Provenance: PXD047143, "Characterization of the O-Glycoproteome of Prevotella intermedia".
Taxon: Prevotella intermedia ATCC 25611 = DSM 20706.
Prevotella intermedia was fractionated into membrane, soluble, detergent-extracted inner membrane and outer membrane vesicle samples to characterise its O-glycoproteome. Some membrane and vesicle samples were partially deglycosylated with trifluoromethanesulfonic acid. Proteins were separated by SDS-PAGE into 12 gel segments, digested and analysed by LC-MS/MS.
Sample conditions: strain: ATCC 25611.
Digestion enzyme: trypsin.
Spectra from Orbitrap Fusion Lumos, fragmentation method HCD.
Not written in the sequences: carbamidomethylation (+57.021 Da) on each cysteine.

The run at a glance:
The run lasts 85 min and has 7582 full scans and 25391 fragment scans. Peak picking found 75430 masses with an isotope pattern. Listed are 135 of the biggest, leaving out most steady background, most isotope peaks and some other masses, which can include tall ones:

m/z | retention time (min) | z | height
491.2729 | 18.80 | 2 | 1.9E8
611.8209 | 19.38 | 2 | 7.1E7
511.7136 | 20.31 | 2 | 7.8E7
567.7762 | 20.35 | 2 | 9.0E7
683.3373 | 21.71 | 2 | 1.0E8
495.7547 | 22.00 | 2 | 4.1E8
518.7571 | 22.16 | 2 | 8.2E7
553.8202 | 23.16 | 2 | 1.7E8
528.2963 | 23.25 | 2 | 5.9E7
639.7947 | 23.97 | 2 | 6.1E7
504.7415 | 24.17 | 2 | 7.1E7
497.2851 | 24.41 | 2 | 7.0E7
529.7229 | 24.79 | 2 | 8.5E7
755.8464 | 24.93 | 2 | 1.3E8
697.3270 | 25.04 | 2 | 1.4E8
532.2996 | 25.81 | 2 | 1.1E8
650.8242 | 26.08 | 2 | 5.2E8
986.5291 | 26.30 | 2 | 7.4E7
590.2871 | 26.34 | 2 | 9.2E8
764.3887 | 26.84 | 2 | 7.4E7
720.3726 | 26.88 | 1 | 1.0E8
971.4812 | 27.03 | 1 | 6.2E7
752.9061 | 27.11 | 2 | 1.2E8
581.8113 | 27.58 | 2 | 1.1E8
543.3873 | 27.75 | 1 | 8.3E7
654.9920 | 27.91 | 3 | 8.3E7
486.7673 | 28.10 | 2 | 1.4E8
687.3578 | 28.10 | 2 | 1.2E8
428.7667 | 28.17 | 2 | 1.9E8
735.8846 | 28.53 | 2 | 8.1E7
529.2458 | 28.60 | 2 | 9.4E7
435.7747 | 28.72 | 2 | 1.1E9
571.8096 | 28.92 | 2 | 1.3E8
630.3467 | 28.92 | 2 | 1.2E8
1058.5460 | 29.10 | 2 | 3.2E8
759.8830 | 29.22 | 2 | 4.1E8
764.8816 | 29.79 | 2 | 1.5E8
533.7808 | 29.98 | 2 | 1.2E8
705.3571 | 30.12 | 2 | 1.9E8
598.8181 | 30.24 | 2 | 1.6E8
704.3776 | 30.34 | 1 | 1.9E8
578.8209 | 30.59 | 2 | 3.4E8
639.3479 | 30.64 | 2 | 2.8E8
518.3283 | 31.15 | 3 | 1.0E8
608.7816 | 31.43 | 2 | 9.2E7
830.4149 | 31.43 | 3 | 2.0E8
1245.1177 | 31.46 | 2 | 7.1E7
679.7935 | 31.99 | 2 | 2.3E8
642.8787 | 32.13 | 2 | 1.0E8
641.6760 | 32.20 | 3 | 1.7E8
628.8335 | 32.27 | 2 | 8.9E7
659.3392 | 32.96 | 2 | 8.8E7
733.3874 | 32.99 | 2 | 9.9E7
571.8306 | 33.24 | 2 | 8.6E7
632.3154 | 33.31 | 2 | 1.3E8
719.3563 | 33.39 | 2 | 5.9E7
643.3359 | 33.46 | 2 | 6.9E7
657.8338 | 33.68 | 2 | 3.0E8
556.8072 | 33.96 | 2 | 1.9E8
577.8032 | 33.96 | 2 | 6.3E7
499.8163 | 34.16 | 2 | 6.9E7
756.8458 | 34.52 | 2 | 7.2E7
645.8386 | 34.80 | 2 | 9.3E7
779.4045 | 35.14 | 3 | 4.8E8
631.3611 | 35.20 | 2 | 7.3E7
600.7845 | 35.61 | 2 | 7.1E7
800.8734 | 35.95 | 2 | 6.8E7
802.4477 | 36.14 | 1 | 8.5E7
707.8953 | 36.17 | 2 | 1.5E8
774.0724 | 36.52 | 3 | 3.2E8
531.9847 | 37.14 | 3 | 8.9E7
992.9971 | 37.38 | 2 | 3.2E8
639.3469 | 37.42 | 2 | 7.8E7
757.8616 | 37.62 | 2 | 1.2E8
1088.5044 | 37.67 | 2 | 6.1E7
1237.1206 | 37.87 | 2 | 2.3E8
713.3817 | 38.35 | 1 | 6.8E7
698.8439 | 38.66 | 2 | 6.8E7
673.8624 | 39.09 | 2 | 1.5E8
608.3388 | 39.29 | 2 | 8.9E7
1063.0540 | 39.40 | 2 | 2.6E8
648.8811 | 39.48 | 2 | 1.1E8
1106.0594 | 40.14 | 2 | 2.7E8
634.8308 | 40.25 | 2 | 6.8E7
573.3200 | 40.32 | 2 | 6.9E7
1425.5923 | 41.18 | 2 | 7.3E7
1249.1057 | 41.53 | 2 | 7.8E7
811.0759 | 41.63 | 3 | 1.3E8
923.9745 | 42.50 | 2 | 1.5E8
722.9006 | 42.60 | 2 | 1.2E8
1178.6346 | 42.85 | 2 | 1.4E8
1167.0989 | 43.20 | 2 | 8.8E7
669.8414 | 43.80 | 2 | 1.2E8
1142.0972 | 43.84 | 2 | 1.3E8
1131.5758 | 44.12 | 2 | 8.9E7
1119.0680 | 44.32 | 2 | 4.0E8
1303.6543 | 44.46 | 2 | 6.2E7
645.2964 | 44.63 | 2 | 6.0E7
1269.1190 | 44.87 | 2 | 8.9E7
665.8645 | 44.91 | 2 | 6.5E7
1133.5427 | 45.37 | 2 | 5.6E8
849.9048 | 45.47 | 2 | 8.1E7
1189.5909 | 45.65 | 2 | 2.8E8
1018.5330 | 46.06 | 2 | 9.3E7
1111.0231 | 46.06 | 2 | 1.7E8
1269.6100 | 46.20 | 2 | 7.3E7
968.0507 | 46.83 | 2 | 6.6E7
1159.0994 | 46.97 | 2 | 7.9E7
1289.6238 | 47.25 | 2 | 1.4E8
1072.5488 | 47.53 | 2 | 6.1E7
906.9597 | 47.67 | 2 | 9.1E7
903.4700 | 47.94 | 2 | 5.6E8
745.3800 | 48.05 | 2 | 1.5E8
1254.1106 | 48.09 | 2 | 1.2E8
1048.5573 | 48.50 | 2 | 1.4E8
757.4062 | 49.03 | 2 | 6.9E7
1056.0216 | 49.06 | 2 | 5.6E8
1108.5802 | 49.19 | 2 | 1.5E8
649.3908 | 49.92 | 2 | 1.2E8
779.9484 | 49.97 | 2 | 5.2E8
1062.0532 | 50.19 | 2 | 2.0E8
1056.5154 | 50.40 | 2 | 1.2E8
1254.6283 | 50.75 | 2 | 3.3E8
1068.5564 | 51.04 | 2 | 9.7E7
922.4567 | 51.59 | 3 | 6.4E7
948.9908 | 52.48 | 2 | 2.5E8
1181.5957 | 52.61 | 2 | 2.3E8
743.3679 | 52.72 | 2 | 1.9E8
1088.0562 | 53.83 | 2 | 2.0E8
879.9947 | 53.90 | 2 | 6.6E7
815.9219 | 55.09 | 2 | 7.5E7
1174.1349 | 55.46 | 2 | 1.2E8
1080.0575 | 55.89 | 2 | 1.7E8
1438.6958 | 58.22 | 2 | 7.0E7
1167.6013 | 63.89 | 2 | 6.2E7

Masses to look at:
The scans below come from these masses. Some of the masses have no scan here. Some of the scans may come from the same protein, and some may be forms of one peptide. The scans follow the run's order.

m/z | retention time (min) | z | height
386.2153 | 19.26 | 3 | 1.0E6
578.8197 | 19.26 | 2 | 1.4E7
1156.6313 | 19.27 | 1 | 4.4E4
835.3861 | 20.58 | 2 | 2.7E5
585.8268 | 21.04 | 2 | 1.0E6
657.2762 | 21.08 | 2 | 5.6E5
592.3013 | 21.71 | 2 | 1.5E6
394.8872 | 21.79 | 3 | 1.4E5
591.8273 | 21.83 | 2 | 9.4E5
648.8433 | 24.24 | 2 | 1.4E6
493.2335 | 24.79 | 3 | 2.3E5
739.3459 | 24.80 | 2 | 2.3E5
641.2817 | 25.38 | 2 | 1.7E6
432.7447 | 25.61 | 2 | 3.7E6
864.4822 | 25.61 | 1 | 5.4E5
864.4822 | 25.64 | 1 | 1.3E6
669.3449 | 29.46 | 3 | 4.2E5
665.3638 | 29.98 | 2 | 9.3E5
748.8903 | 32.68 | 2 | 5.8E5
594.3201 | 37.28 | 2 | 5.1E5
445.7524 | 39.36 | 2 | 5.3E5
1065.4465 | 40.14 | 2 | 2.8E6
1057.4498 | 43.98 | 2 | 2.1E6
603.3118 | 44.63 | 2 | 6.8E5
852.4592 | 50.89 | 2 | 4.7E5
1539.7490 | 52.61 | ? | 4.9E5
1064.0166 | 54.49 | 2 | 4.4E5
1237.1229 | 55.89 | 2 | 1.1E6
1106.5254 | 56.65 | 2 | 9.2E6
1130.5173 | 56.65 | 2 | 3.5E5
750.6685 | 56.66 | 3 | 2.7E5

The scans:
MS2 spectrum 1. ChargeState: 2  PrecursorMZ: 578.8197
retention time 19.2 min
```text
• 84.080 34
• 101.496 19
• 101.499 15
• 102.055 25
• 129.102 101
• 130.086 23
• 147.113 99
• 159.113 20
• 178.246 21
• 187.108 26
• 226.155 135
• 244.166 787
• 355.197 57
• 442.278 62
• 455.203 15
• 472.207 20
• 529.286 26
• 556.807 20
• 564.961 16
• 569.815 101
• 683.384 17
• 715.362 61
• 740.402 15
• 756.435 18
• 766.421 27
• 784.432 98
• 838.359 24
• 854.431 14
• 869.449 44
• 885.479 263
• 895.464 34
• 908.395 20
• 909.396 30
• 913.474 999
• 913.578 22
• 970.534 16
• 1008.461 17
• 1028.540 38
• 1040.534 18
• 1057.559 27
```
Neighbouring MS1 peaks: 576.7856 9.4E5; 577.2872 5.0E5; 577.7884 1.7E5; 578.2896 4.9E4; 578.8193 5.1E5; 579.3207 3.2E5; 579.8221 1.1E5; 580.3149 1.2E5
Peptide call: VSVRPSGTEPK [99%]
Annotation: 84.08 imm. K-NH3, 102.06 imm. E, 129.10 y1-H2O, 130.09 y1-NH3, 147.11 y1, 159.11 a2, 187.11 b2, 226.16 y2-H2O, 244.17 y2, 355.20 y3-H2O, 442.28 b4, 472.21 int PSGTE, 529.29 y10++, 569.82 parent-H2O++, 683.38 b7, 715.36 y7, 756.44 a8, 766.42 b8-H2O, 784.43 b8, 854.43 y8-NH3, 885.48 a9, 895.46 b9-H2O, 913.47 b9, 970.53 y9, 1040.53 y10-NH3, 1057.56 y10

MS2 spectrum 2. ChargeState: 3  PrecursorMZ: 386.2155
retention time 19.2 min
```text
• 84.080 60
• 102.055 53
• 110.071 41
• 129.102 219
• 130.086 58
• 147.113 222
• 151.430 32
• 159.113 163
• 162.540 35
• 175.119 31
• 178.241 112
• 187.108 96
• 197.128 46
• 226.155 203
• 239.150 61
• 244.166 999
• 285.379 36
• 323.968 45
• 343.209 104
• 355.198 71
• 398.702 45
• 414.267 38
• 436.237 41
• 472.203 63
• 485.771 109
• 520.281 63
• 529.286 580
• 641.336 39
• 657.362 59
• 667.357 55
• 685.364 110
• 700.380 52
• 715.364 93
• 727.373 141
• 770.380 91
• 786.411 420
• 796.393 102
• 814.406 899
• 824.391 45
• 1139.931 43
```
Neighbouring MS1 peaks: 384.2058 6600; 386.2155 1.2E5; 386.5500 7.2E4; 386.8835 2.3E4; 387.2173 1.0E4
The same neutral mass as scan 1, in a different charge state and at about the same time. Recurring here: that scan's b2, y1, y2, y7 and y10++.
Peptide call: VSVRPSGTEPK [99%]
Annotation: 84.08 imm. K-NH3, 102.06 imm. E, 129.10 y1-H2O, 130.09 y1-NH3, 147.11 y1, 159.11 a2, 187.11 b2, 226.16 y2-H2O, 244.17 y2, 343.21 int SVR, 355.20 y3-H2O, 436.24 y8++, 472.20 int PSGTE, 485.77 y9++, 520.28 y10-H2O++, 529.29 y10++, 715.36 y7

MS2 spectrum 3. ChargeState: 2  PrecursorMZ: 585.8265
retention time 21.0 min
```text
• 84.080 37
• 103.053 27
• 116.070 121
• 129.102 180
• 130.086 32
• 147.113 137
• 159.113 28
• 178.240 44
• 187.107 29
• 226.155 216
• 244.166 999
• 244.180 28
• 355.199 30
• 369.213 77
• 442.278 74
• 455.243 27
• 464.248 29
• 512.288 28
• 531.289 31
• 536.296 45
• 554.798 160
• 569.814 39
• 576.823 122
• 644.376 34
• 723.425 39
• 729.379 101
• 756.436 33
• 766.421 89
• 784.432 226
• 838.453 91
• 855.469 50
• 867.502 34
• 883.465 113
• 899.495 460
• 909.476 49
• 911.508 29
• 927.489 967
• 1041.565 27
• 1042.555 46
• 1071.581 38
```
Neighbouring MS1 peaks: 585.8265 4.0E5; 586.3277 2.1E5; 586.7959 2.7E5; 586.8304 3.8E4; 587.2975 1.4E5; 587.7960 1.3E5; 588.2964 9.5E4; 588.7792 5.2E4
Against scan 1, this peptide measures about 14.01 Da heavier. Recurring here: that scan's b2, b4, b8, y1 and y2. Shifted by that mass, divided by the ion's charge: that scan's b9 to 927.49, y7 to 729.38, y10 to 1071.58, y10++ to 536.30.
Peptide call: VSVRPSGTE[+14.0157]PK [90%]
Annotation: 84.08 imm. K-NH3, 129.10 y1-H2O, 130.09 y1-NH3, 147.11 y1, 159.11 a2, 187.11 b2, 226.16 y2-H2O, 244.17 y2, 369.21 y3-H2O, 442.28 b4, 455.24 b9-H2O++, 464.25 b9++, 536.30 y10++, 576.82 parent-H2O++, 729.38 y7, 756.44 a8, 766.42 b8-H2O, 784.43 b8, 899.50 a9, 909.48 b9-H2O, 927.49 b9, 1071.58 y10

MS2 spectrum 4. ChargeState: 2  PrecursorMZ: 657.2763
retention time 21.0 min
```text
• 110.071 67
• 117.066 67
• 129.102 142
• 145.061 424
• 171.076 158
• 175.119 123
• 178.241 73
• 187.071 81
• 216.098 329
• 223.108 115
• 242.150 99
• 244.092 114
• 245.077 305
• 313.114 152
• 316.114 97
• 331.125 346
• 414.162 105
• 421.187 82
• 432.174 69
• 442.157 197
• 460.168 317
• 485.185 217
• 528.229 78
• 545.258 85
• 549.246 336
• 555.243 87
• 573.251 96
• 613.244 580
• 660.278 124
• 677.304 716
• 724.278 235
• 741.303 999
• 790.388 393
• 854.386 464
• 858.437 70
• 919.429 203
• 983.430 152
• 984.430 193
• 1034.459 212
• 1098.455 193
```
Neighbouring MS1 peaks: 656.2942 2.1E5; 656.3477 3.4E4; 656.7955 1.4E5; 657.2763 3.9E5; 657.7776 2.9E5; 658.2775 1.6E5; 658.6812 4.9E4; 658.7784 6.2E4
Peptide call: SGADEIQQM[+15.9949]M[+31.9898]R [90%]
Annotation: 117.07 a2, 145.06 b2, 175.12 y1, 187.07 int AD, 216.10 b3, 242.15 int IQ, 244.09 int GAD, 245.08 int DE, 313.11 b4-H2O, 316.11 int ADE, 331.13 b4, 421.19 y3-CH4SO, 432.17 a5, 442.16 b5-H2O, 460.17 b5, 485.19 y3, 545.26 a6, 549.25 y4-CH4SO, 555.24 b6-H2O, 573.25 b6, 613.24 y4, 677.30 y5-CH4SO, 724.28 y5-NH3, 741.30 y5, 790.39 y6-CH4SO, 854.39 y6, 919.43 y7-CH4SO, 983.43 y7, 1034.46 y8-CH4SO, 1098.46 y8

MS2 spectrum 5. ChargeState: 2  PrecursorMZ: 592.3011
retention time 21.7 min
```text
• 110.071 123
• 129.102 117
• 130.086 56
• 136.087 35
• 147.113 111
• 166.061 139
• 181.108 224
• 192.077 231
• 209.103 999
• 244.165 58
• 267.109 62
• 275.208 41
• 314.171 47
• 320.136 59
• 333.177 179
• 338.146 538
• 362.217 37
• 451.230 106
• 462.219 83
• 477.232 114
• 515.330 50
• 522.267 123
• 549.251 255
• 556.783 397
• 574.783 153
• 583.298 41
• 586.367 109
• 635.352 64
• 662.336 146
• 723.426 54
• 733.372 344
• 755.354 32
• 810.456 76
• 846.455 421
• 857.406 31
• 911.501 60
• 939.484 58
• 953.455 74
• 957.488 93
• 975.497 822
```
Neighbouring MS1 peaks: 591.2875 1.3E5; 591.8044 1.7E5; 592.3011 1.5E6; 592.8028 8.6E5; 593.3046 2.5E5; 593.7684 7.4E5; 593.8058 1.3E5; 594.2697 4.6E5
Peptide call: AHEIAISEGEK [99%]
Annotation: 110.07 imm. H, 129.10 y1-H2O, 130.09 y1-NH3, 147.11 y1, 181.11 a2, 209.10 b2, 267.11 int HE, 314.17 int EIA, 320.14 b3-H2O, 333.18 y3, 338.15 b3, 451.23 b4, 462.22 y4, 522.27 b5, 549.25 y5, 556.78 y10++, 583.30 parent-H2O++, 635.35 b6, 662.34 y6, 733.37 y7, 846.46 y8, 957.49 y9-H2O, 975.50 y9

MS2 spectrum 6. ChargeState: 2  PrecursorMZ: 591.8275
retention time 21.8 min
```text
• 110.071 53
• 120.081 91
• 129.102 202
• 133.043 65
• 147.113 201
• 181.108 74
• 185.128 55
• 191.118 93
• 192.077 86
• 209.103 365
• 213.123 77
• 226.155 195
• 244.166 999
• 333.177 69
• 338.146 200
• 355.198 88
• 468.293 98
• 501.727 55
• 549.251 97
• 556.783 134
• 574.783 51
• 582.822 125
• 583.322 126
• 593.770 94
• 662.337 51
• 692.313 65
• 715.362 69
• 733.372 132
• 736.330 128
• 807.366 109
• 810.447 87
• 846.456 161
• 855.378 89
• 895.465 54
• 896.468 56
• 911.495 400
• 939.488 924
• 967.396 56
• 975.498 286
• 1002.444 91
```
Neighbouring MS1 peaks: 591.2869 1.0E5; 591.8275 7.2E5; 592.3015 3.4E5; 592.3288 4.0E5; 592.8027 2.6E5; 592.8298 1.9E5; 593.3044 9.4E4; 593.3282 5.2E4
Compared with scan 1, this peptide measures about 26.02 Da heavier. Shared peaks include that scan's y1, y2 and y7. Shifted by that mass: scan 1's b2 to 213.12, b4 to 468.29, b8 to 810.45, b9 to 939.49.
Peptide call: [+26.0157]-VSVRPSGTEPK [85%]
Annotation: 129.10 y1-H2O, 147.11 y1, 185.13 a2, 213.12 b2, 226.16 y2-H2O, 244.17 y2, 355.20 y3-H2O, 468.29 b4, 582.82 parent-H2O++, 583.32 parent-H2O++ 13C, 715.36 y7, 810.45 b8, 911.50 a9, 939.49 b9

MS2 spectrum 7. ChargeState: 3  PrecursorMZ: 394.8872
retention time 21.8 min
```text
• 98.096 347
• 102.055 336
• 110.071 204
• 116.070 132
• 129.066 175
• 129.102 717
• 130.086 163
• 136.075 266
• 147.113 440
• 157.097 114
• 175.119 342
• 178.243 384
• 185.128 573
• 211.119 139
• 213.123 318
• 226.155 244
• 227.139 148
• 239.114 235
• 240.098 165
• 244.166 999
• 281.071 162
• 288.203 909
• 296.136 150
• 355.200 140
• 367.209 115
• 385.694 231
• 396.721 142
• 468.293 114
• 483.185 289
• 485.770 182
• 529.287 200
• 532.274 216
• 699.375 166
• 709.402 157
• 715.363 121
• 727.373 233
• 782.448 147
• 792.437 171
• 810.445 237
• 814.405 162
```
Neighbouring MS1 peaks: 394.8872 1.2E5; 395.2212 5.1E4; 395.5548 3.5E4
Same neutral mass as scan 6, in a different charge state and at about the same time. Recurring here: that scan's b2, b4, b8, y1, y2 and y7.
Peptide call: [+26.0157]-VSVRPSGTEPK [85%]
Annotation: 98.10 a1, 102.06 imm. E, 129.10 y1-H2O, 130.09 y1-NH3, 147.11 y1, 185.13 a2, 213.12 b2, 226.16 y2-H2O, 227.14 y2-NH3, 244.17 y2, 355.20 b7++, 396.72 b8-H2O++, 468.29 b4, 485.77 y9++, 529.29 y10++, 709.40 b7, 715.36 y7, 782.45 a8, 792.44 b8-H2O, 810.45 b8

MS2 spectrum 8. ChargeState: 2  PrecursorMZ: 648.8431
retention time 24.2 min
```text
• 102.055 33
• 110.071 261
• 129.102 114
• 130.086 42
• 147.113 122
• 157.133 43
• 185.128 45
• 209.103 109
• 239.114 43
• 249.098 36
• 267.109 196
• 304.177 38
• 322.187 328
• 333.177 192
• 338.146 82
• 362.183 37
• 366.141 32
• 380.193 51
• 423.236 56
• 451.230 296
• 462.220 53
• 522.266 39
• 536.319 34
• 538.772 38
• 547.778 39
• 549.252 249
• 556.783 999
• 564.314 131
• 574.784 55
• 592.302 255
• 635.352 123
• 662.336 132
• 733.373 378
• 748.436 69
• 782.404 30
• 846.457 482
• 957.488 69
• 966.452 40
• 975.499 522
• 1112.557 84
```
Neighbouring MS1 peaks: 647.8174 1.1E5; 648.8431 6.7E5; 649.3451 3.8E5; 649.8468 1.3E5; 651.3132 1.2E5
Against scan 5, the neutral mass is about 113.08 Da heavier. The peaks in common include that scan's y3, y4, y5, y6, y7, y8, y9 and y10++. Shifted by that mass: that scan's b2 to 322.19 (b3 here), b3 to 451.23 (b4 here), b4 to 564.31 (b5 here), b5 to 635.35 (b6 here), b6 to 748.44 (b7 here).
Peptide call: IAHEIAISEGEK [99%]
Annotation: 102.06 imm. E, 110.07 imm. H, 129.10 y1-H2O, 130.09 y1-NH3, 147.11 y1, 157.13 a2, 185.13 b2, 209.10 int AH, 239.11 int HE-CO, 249.10 int HE-H2O, 267.11 int HE, 304.18 b3-H2O, 322.19 b3, 333.18 y3, 338.15 int AHE, 362.18 int HEI-H2O, 380.19 int HEI, 423.24 a4, 451.23 b4, 462.22 y4, 536.32 a5, 547.78 y10-H2O++, 549.25 y5, 556.78 y10++, 564.31 b5, 592.30 y11++, 635.35 b6, 662.34 y6, 733.37 y7, 748.44 b7, 846.46 y8, 957.49 y9-H2O, 975.50 y9, 1112.56 y10

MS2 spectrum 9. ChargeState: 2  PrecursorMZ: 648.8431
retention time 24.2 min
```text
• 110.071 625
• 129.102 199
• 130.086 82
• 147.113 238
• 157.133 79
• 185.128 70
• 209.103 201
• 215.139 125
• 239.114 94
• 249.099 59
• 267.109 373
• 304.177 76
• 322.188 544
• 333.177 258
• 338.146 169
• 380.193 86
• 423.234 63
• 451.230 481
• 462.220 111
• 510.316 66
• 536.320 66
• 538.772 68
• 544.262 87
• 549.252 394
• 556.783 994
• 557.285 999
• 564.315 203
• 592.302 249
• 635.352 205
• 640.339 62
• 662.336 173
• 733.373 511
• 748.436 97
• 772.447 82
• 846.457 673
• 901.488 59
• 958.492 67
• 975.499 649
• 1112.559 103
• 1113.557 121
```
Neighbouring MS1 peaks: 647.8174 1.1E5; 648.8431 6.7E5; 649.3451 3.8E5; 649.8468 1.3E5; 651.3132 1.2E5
The same precursor as scan 8 and at about the same time. Shared peaks include scan 8's y5, y6, y7, y8, y9, y10, y10++ and y11++.
Peptide call: IAHEIAISEGEK [99%]
Annotation: 110.07 imm. H, 129.10 y1-H2O, 130.09 y1-NH3, 147.11 y1, 157.13 a2, 185.13 b2, 209.10 int AH, 239.11 int HE-CO, 249.10 int HE-H2O, 267.11 int HE, 304.18 b3-H2O, 322.19 b3, 333.18 y3, 338.15 int AHE, 380.19 int HEI, 423.23 a4, 451.23 b4, 462.22 y4, 536.32 a5, 549.25 y5, 556.78 y10++, 557.29 y10++ 13C, 564.32 b5, 592.30 y11++, 635.35 b6, 662.34 y6, 733.37 y7, 748.44 b7, 846.46 y8, 975.50 y9, 1112.56 y10, 1113.56 y10 13C

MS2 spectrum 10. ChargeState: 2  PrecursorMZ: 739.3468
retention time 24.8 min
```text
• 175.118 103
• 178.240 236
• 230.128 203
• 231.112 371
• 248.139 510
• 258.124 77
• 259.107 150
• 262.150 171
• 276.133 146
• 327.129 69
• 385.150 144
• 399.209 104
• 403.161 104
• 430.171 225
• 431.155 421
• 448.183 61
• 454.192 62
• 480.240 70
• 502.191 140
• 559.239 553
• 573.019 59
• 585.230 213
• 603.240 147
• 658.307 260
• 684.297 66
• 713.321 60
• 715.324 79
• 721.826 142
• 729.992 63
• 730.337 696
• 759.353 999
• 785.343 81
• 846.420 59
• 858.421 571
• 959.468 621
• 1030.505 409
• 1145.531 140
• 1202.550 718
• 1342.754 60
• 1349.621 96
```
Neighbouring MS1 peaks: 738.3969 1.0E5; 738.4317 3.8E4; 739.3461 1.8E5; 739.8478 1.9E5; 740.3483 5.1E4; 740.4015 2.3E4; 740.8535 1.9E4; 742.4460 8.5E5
Peptide call: QFGDATVTVCHSR [99%]
Annotation: 175.12 y1, 248.14 a2, 258.12 b2-H2O, 259.11 b2-NH3, 262.15 y2, 276.13 b2, 399.21 y3, 430.17 b4-H2O, 431.16 b4-NH3, 448.18 b4, 480.24 y8++, 502.19 b5-NH3, 559.24 y4, 603.24 b6-NH3, 658.31 y5, 730.34 parent-H2O++, 759.35 y6, 858.42 y7, 959.47 y8, 1030.51 y9, 1145.53 y10, 1202.55 y11, 1349.62 y12

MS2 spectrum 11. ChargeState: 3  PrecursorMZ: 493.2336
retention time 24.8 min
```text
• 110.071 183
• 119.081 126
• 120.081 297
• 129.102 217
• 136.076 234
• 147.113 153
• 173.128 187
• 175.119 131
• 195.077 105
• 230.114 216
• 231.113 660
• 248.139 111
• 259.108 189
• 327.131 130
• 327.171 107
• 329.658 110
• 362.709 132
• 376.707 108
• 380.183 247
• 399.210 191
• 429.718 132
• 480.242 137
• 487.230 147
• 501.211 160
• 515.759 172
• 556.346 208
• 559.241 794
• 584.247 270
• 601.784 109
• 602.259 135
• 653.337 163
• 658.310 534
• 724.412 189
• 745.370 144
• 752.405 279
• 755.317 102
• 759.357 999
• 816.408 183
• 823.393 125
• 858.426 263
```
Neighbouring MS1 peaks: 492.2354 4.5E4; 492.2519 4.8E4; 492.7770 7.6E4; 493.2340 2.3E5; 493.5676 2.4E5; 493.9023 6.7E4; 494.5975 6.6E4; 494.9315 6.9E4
The same neutral mass as scan 10, at another charge and at about the same time. Shared peaks include scan 10's y1, y3, y4, y5, y6, y7 and y8++.
Peptide call: QFGDATVTVCHSR [99%]
Annotation: 110.07 imm. H, 120.08 imm. F, 175.12 y1, 248.14 a2, 259.11 b2-NH3, 329.66 y5++, 380.18 y6++, 399.21 y3, 429.72 y7++, 480.24 y8++, 487.23 parent-H2O+++, 501.21 b5-H2O, 515.76 y9++, 559.24 y4, 601.78 y11++, 602.26 b6-H2O, 658.31 y5, 759.36 y6, 858.43 y7

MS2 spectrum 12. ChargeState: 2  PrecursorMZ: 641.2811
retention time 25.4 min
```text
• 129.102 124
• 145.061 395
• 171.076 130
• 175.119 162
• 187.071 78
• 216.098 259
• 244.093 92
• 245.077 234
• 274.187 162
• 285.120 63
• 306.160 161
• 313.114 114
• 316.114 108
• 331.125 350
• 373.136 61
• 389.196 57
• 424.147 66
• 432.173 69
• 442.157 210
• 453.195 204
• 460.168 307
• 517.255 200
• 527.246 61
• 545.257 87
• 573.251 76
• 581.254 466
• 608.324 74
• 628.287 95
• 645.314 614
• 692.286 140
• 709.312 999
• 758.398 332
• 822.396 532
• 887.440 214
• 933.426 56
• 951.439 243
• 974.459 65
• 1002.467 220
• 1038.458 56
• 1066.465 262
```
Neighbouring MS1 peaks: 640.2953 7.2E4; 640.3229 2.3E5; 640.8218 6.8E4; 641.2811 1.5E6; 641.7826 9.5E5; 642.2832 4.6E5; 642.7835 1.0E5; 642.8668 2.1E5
Compared with scan 4, the neutral mass is about 31.99 Da lighter. Recurring here: that scan's b2, b3, b4, b5, b6 and y1. Moved by the same mass: scan 4's y3 to 453.20, y4 to 581.25, y5 to 709.31, y6 to 822.40, y7 to 951.44.
Peptide call: SGADEIQQM[+15.9949]MR [80%]; alternatively SGADEIQQMM[+15.9949]R [15%]
Positional isomers that this scan does not fully resolve.
Annotation under the best match: 145.06 b2, 175.12 y1, 187.07 int AD, 216.10 b3, 244.09 int GAD, 245.08 int DE, 306.16 y2, 313.11 b4-H2O, 316.11 int ADE, 331.13 b4, 373.14 int GADE, 389.20 y3-CH4SO, 432.17 a5, 442.16 b5-H2O, 453.20 y3, 460.17 b5, 517.26 y4-CH4SO, 545.26 a6, 573.25 b6, 581.25 y4, 645.31 y5-CH4SO, 692.29 y5-NH3, 709.31 y5, 758.40 y6-CH4SO, 822.40 y6, 887.44 y7-CH4SO, 933.43 y7-H2O, 951.44 y7, 1002.47 y8-CH4SO, 1066.47 y8

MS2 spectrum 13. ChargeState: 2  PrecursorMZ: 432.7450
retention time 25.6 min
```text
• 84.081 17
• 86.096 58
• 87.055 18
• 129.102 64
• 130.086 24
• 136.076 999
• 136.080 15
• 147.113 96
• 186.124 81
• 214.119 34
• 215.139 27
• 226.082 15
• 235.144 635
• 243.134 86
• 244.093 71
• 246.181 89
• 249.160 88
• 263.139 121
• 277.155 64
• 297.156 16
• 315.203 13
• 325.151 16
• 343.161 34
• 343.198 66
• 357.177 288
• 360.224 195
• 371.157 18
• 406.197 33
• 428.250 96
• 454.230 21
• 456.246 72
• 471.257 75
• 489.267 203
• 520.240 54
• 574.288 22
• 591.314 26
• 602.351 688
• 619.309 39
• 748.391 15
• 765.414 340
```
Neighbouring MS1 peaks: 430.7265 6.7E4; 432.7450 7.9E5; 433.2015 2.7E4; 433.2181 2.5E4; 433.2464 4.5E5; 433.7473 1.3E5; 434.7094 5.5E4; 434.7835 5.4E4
Peptide call: VYLENVK [99%]
Annotation: 84.08 imm. K-NH3, 86.10 imm. L/I, 87.06 imm. N, 129.10 y1-H2O, 130.09 y1-NH3, 136.08 imm. Y, 147.11 y1, 186.12 int NV-CO, 214.12 int NV, 215.14 int LE-CO, 226.08 int EN-H2O, 235.14 a2, 243.13 int LE, 244.09 int EN, 246.18 y2, 249.16 int YL-CO, 263.14 b2, 277.16 int YL, 325.15 int ENV-H2O, 343.16 int ENV, 343.20 y3-NH3, 357.18 int LEN, 360.22 y3, 406.20 int YLE, 456.25 int LENV, 471.26 y4-H2O, 489.27 y4, 520.24 int YLEN, 591.31 a5, 602.35 y5, 619.31 b5, 748.39 y6-NH3, 765.41 y6

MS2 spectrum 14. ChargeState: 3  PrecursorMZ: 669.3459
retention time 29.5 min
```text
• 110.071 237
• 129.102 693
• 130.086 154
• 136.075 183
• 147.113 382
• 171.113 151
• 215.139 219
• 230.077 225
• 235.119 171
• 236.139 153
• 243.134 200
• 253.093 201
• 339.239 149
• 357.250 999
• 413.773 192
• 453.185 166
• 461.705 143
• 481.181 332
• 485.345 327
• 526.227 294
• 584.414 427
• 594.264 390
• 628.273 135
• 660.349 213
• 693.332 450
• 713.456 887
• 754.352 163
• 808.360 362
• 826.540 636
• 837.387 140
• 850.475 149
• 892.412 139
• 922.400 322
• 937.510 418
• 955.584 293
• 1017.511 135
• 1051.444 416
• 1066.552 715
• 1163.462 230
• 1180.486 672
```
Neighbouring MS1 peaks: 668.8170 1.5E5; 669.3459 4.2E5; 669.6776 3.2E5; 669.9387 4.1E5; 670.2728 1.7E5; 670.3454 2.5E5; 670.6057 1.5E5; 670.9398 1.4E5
Peptide call: NDNHIVDNEEIEVKPLK [99%]
Annotation: 110.07 imm. H, 129.10 y1-H2O, 130.09 y1-NH3, 147.11 y1, 215.14 int EI-CO, 230.08 b2, 243.13 int EI, 339.24 y3-H2O, 357.25 y3, 413.77 y7++, 453.19 a4, 461.71 b8++, 481.18 b4, 485.35 y4, 526.23 b9++, 584.41 y5, 594.26 b5, 693.33 b6, 713.46 y6, 808.36 b7, 826.54 y7, 922.40 b8, 955.58 y8, 1051.44 b9, 1163.46 b10-NH3, 1180.49 b10

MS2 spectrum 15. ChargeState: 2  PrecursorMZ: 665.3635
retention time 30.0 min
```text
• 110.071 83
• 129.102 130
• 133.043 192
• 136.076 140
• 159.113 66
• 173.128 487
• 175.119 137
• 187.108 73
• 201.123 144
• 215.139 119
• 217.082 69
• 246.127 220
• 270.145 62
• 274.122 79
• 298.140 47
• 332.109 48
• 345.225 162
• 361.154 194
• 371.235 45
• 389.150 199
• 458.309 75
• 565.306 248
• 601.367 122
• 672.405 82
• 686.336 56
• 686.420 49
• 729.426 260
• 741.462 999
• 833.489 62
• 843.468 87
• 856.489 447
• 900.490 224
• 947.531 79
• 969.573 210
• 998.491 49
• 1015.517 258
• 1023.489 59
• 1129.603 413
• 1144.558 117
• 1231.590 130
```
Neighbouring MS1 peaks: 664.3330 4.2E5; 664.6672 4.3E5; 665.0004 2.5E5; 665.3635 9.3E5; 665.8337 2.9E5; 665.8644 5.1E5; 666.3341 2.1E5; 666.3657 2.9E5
Peptide call: TVCIDPEVIKR [99%]
Annotation: 133.04 imm. C(cam), 173.13 a2, 175.12 y1, 201.12 b2, 246.13 int CI-CO, 274.12 int CI, 361.15 b3, 371.24 y6++, 389.15 int CID, 565.31 y9++, 741.46 y6, 856.49 y7, 969.57 y8, 1129.60 y9

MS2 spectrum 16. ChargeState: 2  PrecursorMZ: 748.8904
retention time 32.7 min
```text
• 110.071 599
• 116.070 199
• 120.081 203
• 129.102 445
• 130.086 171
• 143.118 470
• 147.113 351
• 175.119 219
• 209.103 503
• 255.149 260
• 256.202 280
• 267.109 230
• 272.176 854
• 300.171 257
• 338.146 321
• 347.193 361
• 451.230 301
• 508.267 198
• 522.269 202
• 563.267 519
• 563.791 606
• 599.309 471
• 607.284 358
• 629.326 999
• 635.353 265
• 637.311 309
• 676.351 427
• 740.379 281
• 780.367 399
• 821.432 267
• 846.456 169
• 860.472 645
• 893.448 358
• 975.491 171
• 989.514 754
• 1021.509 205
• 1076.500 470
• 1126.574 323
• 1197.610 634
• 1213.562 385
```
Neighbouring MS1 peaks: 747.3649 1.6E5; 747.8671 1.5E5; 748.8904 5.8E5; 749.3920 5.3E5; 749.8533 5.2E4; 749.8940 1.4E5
Peptide call: WIAHEIAISEGE[+14.0157]K [85%]
Annotation: 110.07 imm. H, 129.10 y1-H2O, 130.09 y1-NH3, 147.11 y1, 209.10 int AH, 267.11 int HE, 272.18 a2, 300.17 b2, 338.15 int AHE, 347.19 y3, 451.23 int IAHE, 508.27 b4, 563.27 y5, 563.79 y10++, 599.31 y11++, 637.31 b5, 676.35 y6, 740.38 parent-NH3++, 821.43 b7, 860.47 y8, 989.51 y9, 1126.57 y10, 1197.61 y11

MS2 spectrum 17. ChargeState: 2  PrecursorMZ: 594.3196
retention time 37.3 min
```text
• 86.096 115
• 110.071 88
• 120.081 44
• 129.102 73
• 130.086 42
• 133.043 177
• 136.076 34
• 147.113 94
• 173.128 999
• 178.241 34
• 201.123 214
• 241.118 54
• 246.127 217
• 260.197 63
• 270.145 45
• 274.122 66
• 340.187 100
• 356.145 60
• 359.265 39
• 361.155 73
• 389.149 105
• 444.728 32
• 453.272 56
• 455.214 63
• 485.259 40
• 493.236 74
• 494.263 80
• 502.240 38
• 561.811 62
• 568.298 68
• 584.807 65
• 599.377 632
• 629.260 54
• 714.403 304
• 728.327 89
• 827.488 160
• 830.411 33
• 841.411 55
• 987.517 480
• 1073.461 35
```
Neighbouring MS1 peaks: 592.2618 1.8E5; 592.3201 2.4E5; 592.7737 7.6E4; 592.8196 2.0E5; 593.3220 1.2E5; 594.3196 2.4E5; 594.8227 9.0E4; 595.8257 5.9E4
Against scan 15, the neutral mass is about 142.09 Da lighter. Shared peaks include scan 15's b2 and b3. Shifted by that mass, divided by the ion's charge: scan 15's y6 to 599.38 (y5 here), y7 to 714.40 (y6 here), y8 to 827.49 (y7 here), y9 to 987.52 (y8 here), y9++ to 494.26 (y8++ here).
Peptide call: TVCIDPE[+14.0157]VIK [90%]
Annotation: 86.10 imm. L/I, 129.10 y1-H2O, 130.09 y1-NH3, 133.04 imm. C(cam), 147.11 y1, 173.13 a2, 201.12 b2, 241.12 int PE[+14.0157], 246.13 int CI-CO, 260.20 y2, 274.12 int CI, 340.19 int PE[+14.0157]V, 356.15 int DPE[+14.0157], 359.27 y3, 361.16 b3, 389.15 int CID, 453.27 int PE[+14.0157]VI, 455.21 int DPE[+14.0157]V, 485.26 y8-H2O++, 494.26 y8++, 599.38 y5, 714.40 y6, 827.49 y7, 987.52 y8

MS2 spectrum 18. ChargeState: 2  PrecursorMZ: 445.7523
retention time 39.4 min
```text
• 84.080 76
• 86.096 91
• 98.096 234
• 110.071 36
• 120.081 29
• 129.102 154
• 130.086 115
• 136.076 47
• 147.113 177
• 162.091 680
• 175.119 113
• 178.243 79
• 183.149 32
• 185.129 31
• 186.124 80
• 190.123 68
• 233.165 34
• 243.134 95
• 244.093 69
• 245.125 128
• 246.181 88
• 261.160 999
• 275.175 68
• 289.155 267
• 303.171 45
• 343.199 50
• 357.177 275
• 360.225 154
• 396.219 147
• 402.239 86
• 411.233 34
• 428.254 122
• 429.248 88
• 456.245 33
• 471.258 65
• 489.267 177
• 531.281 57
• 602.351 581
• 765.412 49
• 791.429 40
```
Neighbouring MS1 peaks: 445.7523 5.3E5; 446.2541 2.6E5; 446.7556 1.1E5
Against scan 13, this peptide measures about 26.01 Da heavier. The peaks in common include that scan's y1, y2, y3, y4, y5 and y6. Moved by the same mass: that scan's b2 to 289.16.
Peptide call: [+26.0157]-VYLENVK [80%]
Annotation: 84.08 imm. K-NH3, 86.10 imm. L/I, 98.10 a1, 129.10 y1-H2O, 130.09 y1-NH3, 136.08 imm. Y, 147.11 y1, 243.13 int LE, 244.09 int EN, 246.18 y2, 261.16 a2, 289.16 b2, 343.20 y3-NH3, 357.18 int LEN, 360.23 y3, 402.24 b3, 456.25 int LENV, 471.26 y4-H2O, 489.27 y4, 531.28 b4, 602.35 y5, 765.41 y6

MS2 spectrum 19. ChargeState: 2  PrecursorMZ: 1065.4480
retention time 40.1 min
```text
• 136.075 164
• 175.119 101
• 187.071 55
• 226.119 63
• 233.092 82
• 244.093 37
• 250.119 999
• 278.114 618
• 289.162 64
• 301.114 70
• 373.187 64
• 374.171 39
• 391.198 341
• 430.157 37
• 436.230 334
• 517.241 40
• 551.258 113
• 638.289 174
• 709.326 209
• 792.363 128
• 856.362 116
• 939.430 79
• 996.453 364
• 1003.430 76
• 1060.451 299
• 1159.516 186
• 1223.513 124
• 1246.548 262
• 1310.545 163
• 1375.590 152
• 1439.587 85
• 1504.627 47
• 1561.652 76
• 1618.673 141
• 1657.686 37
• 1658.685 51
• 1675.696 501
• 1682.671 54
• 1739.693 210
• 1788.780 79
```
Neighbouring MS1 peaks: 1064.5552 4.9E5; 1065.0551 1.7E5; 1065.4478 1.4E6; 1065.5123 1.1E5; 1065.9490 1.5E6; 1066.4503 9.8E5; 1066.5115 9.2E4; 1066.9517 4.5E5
Peptide call: NYIGGGEESYGFM[+15.9949]ASDFNR [99%]
Annotation: 136.08 imm. Y, 175.12 y1, 187.07 int GE, 244.09 int GGE, 250.12 a2, 278.11 b2, 289.16 y2, 301.11 int GGGE, 373.19 b3-H2O, 374.17 b3-NH3, 391.20 b3, 436.23 y3, 551.26 y4, 638.29 y5, 709.33 y6, 792.36 y7-CH4SO, 856.36 y7, 939.43 y8-CH4SO, 996.45 y9-CH4SO, 1003.43 y8, 1060.45 y9, 1159.52 y10-CH4SO, 1223.51 y10, 1246.55 y11-CH4SO, 1310.55 y11, 1375.59 y12-CH4SO, 1439.59 y12, 1504.63 y13-CH4SO, 1561.65 y14-CH4SO, 1618.67 y15-CH4SO, 1675.70 y16-CH4SO, 1682.67 y15, 1739.69 y16, 1788.78 y17-CH4SO

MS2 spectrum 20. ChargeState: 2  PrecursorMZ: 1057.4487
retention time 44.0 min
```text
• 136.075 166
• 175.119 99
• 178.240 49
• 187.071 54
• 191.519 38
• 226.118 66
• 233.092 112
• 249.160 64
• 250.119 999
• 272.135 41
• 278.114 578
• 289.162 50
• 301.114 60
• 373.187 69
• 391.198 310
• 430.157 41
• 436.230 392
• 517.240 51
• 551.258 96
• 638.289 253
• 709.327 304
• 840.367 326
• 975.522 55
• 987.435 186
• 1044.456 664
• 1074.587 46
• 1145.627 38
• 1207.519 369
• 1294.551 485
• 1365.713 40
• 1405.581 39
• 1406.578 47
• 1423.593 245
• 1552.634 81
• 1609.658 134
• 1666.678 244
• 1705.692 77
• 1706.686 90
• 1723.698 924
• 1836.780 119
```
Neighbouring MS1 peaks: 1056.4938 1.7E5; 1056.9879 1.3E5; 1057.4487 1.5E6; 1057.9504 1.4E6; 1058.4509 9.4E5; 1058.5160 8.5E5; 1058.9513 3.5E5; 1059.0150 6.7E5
Compared with scan 19, this peptide measures about 16.00 Da lighter. Shared peaks include scan 19's b2, b3, y1, y2, y3, y4, y5 and y6. Moved by the same mass: that scan's y7 to 840.37, y8 to 987.44, y9 to 1044.46, y10 to 1207.52, y11 to 1294.55.
Peptide call: NYIGGGEESYGFMASDFNR [99%]
Annotation: 136.08 imm. Y, 175.12 y1, 187.07 int GE, 250.12 a2, 272.14 y2-NH3, 278.11 b2, 289.16 y2, 301.11 int GGGE, 373.19 b3-H2O, 391.20 b3, 436.23 y3, 551.26 y4, 638.29 y5, 709.33 y6, 840.37 y7, 987.44 y8, 1044.46 y9, 1207.52 y10, 1294.55 y11, 1405.58 b13, 1406.58 y12-NH3, 1423.59 y12, 1552.63 y13, 1609.66 y14, 1666.68 y15, 1705.69 y16-H2O, 1706.69 y16-NH3, 1723.70 y16, 1836.78 y17

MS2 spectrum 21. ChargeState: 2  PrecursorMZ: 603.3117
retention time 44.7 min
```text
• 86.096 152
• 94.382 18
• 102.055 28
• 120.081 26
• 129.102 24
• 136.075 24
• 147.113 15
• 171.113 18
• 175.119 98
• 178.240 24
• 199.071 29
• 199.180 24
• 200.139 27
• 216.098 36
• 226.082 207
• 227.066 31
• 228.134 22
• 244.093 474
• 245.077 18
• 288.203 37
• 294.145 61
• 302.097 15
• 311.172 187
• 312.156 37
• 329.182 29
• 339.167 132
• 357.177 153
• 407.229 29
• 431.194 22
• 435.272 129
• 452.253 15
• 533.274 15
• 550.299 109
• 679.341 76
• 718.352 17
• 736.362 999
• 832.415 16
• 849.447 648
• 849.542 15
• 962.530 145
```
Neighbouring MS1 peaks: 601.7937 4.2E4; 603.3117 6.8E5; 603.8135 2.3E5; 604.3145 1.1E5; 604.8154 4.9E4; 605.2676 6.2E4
Peptide call: ENILGEDFLR [99%]
Annotation: 86.10 imm. L/I, 102.06 a1, 120.08 imm. F, 171.11 int LG, 175.12 y1, 200.14 int NI-CO, 216.10 a2, 226.08 b2-H2O, 227.07 b2-NH3, 228.13 int NI, 244.09 b2, 245.08 int ED, 288.20 y2, 302.10 int GED, 329.18 a3, 339.17 b3-H2O, 357.18 b3, 435.27 y3, 452.25 b4-H2O, 533.27 y4-NH3, 550.30 y4, 679.34 y5, 718.35 y6-H2O, 736.36 y6, 832.42 y7-NH3, 849.45 y7, 962.53 y8

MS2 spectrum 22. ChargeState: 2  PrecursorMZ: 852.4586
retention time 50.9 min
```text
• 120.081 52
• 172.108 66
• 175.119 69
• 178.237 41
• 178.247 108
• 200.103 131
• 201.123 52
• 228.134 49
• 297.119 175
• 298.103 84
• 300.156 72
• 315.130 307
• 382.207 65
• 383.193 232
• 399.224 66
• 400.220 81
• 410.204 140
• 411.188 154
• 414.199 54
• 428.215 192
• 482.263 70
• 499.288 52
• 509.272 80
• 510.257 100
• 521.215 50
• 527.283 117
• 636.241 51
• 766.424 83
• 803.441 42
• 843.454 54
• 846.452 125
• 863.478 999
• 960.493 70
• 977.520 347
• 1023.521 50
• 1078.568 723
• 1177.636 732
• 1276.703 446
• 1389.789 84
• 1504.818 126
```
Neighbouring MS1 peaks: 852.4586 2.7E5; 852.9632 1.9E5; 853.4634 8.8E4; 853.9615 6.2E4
Peptide call: QADIVVTNPPFSLFR [99%]
Annotation: 120.08 imm. F, 172.11 a2, 175.12 y1, 200.10 b2, 201.12 int VT, 297.12 b3-H2O, 298.10 b3-NH3, 300.16 int ADI, 315.13 b3, 399.22 int ADIV, 400.22 a4, 410.20 b4-H2O, 411.19 b4-NH3, 428.22 b4, 499.29 a5, 509.27 b5-H2O, 510.26 b5-NH3, 527.28 b5, 766.42 y6, 843.45 parent-H2O++, 846.45 y7-NH3, 863.48 y7, 960.49 y8-NH3, 977.52 y8, 1078.57 y9, 1177.64 y10, 1276.70 y11, 1389.79 y12, 1504.82 y13

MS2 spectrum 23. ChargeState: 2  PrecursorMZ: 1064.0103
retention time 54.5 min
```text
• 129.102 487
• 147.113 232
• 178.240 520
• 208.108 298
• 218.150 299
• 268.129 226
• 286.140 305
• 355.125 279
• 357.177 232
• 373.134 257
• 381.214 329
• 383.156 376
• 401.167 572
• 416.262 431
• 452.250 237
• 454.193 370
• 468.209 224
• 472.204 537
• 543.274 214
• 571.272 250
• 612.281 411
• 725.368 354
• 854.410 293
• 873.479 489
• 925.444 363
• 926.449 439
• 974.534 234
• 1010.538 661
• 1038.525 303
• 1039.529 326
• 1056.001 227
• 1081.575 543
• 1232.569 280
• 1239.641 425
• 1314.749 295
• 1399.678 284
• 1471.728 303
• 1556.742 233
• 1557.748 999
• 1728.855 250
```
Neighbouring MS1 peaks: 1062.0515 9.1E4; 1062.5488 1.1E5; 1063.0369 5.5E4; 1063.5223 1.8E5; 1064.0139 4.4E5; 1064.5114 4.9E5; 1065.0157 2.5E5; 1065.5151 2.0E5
Peptide call: [+42.0106]-DKDAVSACSLLAEICAYAK [70%]; alternatively DK[+42.0106]DAVSACSLLAEICAYAK [10%]
Positional isomers that this scan does not fully resolve.
Annotation under the best match: 129.10 y1-H2O, 147.11 y1, 218.15 y2, 268.13 b2-H2O, 286.14 b2, 381.21 y3, 383.16 b3-H2O, 401.17 b3, 452.25 y4, 454.19 b4-H2O, 472.20 b4, 543.27 a5, 571.27 b5, 612.28 y5, 725.37 y6, 854.41 y7, 925.44 y8, 1038.53 y9, 1039.53 y9 13C, 1556.74 y14

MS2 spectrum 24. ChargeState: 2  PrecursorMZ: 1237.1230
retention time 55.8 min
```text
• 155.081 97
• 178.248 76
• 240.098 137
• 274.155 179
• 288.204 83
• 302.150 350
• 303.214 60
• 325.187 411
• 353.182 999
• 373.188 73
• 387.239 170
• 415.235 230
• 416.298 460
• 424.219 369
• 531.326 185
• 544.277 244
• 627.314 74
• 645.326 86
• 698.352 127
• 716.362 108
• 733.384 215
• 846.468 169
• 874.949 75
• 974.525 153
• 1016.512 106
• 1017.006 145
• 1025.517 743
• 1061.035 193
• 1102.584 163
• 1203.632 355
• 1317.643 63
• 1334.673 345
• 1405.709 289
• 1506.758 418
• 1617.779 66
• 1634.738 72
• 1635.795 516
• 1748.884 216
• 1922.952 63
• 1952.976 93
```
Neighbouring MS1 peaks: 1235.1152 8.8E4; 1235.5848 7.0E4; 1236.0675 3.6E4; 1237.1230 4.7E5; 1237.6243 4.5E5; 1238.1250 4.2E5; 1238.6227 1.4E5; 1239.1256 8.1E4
Peptide call: unknown

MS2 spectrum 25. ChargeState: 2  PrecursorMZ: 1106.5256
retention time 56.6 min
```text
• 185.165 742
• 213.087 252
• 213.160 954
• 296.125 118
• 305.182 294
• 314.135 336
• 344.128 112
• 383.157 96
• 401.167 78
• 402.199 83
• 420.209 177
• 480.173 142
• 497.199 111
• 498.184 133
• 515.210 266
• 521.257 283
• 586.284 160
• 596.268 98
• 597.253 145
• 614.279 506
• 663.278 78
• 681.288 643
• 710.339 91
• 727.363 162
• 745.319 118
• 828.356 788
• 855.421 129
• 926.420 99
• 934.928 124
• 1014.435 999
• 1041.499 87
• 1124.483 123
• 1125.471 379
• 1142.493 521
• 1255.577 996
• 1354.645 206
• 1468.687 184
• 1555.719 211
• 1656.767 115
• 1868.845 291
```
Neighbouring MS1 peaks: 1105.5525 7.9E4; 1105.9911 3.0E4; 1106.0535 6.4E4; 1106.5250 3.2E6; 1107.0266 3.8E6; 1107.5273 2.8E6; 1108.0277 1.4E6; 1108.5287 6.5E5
Peptide call: LVMPDTSNVLQWFCTDGTK [99%]
Annotation: 185.17 a2, 213.09 int PD, 213.16 b2, 296.13 int PDT-H2O, 305.18 y3, 314.14 int PDT, 344.13 int MPD, 401.17 int PDTS, 402.20 y4-H2O, 420.21 y4, 515.21 int PDTSN, 521.26 y5, 614.28 int PDTSNV, 663.28 y6-H2O, 681.29 y6, 828.36 y7, 926.42 y16-NH3++, 934.93 y16++, 1014.44 y8, 1124.48 y9-H2O, 1125.47 y9-NH3, 1142.49 y9, 1255.58 y10, 1354.65 y11, 1468.69 y12, 1555.72 y13, 1656.77 y14, 1868.85 y16

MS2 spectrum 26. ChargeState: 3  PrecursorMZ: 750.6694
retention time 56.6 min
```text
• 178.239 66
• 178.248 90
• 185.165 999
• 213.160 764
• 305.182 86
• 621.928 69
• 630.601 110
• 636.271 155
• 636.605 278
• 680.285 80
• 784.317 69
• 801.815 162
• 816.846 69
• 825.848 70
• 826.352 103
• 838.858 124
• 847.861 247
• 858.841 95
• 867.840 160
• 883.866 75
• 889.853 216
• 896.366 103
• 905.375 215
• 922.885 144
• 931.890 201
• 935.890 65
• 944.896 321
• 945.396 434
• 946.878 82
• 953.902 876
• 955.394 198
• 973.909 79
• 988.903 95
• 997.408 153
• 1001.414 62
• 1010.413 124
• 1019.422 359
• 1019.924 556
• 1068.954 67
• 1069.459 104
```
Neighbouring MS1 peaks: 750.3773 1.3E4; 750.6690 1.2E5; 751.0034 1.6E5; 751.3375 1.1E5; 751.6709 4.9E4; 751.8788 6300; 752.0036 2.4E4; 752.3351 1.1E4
Peptide call: LVMPDTSNVLQWFCTDGTK + a potassium ion in place of a proton (+37.956 Da) (site open) [25%]
Annotation: 185.17 a2, 213.16 b2, 305.18 y3, 636.27 y16+++, 636.61 y16+++ 13C, 838.86 y14-H2O++, 847.86 y14++, 896.37 y15-H2O++, 905.38 y15++, 944.90 y16-H2O++, 945.40 y16-NH3++, 953.90 y16++, 1010.41 y17-H2O++, 1019.42 y17++, 1019.92 y17++ 13C, 1068.95 y18++, 1069.46 y18++ 13C

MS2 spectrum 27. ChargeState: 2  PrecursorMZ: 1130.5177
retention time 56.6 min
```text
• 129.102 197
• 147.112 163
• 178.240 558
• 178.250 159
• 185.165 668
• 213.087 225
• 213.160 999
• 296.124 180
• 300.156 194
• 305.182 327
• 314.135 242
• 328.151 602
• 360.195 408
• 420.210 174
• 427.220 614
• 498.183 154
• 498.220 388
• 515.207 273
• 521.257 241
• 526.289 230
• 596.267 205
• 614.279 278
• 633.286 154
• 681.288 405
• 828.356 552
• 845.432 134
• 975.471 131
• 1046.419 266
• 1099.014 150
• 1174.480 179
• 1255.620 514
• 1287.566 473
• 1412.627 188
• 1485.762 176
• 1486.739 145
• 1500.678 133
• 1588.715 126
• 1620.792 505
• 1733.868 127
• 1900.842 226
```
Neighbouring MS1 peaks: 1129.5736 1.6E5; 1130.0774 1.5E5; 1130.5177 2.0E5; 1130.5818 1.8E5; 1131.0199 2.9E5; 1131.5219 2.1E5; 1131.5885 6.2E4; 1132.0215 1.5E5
Relative to scan 25, the neutral mass is about 47.98 Da heavier. Recurring here: that scan's b2, y3, y4, y5, y6 and y7.
Peptide call: LVM[+15.9949]PDTSNVLQW[+31.9898]FCTDGTK [90%]
Annotation: 129.10 y1-H2O, 147.11 y1, 185.17 a2, 213.09 int PD, 213.16 b2, 296.12 int PDT-H2O, 305.18 y3, 314.14 int PDT, 360.20 b3, 420.21 y4, 515.21 int PDTSN, 521.26 y5, 614.28 int PDTSNV, 681.29 y6, 828.36 y7, 1046.42 y8, 1174.48 y9, 1287.57 y10, 1500.68 y12, 1900.84 y16

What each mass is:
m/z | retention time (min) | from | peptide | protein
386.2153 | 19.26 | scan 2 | VSVRPSGTEPK | Phosphoglucomutase (A0AAJ3RIC5)
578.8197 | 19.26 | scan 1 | VSVRPSGTEPK | Phosphoglucomutase (A0AAJ3RIC5)
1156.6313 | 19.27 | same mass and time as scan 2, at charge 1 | VSVRPSGTEPK | Phosphoglucomutase (A0AAJ3RIC5)
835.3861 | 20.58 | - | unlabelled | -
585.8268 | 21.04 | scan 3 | VSVRPSGTE[+14.0157]PK | Phosphoglucomutase (A0AAJ3RIC5)
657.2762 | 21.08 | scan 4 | SGADEIQQM[+15.9949]M[+31.9898]R | Phosphoglucomutase (A0AAJ3RIC5)
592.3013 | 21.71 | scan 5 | AHEIAISEGEK | Phosphoglucomutase (A0AAJ3RIC5)
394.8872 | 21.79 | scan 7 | [+26.0157]-VSVRPSGTEPK | Phosphoglucomutase (A0AAJ3RIC5)
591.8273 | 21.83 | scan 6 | [+26.0157]-VSVRPSGTEPK | Phosphoglucomutase (A0AAJ3RIC5)
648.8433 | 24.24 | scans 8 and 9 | IAHEIAISEGEK | Phosphoglucomutase (A0AAJ3RIC5)
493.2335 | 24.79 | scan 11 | QFGDATVTVCHSR | folD
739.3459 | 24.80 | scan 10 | QFGDATVTVCHSR | folD
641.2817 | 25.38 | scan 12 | SGADEIQQM[+15.9949]MR (site uncertain) | Phosphoglucomutase (A0AAJ3RIC5)
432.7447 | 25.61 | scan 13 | VYLENVK | Phosphoglucomutase (A0AAJ3RIC5)
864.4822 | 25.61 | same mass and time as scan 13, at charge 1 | VYLENVK | Phosphoglucomutase (A0AAJ3RIC5)
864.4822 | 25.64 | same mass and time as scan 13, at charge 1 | VYLENVK | Phosphoglucomutase (A0AAJ3RIC5)
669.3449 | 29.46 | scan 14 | NDNHIVDNEEIEVKPLK | Modification methylase (A0A3R8HJB9)
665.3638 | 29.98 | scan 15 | TVCIDPEVIKR | Phosphoglucomutase (A0AAJ3RIC5)
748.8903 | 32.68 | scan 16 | WIAHEIAISEGE[+14.0157]K | Phosphoglucomutase (A0AAJ3RIC5)
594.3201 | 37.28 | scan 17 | TVCIDPE[+14.0157]VIK | Phosphoglucomutase (A0AAJ3RIC5)
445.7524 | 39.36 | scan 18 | [+26.0157]-VYLENVK (uncertain) | Phosphoglucomutase (A0AAJ3RIC5), if the peptide is right
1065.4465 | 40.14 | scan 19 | NYIGGGEESYGFM[+15.9949]ASDFNR | Phosphoglucomutase (A0AAJ3RIC5)
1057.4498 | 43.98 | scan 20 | NYIGGGEESYGFMASDFNR | Phosphoglucomutase (A0AAJ3RIC5)
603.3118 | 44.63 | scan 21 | ENILGEDFLR | rsmA
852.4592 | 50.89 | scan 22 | QADIVVTNPPFSLFR | Modification methylase (A0A3R8HJB9)
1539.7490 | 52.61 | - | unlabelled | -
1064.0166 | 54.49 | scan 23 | [+42.0106]-DKDAVSACSLLAEICAYAK (uncertain) | Phosphoglucomutase (A0AAJ3RIC5), if the peptide is right
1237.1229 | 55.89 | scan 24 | unlabelled | -
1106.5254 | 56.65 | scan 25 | LVMPDTSNVLQWFCTDGTK | Phosphoglucomutase (A0AAJ3RIC5)
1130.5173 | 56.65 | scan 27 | LVM[+15.9949]PDTSNVLQW[+31.9898]FCTDGTK | Phosphoglucomutase (A0AAJ3RIC5)
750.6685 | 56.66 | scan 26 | LVMPDTSNVLQWFCTDGTK with a potassium ion in place of a proton (+37.956 Da); the site is not settled (only a guess) | Phosphoglucomutase (A0AAJ3RIC5), if the peptide is right

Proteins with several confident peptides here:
- Scans 1, 2, 3, 4, 5, 6, 7, 8, 9, 12, 13, 15, 16, 17, 19, 20, 25 and 27: 10 peptides of Phosphoglucomutase (CTI16_10805, A0AAJ3RIC5). These scans cover residues 212-229, 385-416, 468-478 and 514-543 of its 581 residues. Scans 18, 23 and 26 may belong here too.
- Scans 14 and 22: 2 peptides of Modification methylase (D2S45_05550, A0A3R8HJB9). These scans cover residues 99-115 and 131-145 of its 330 residues.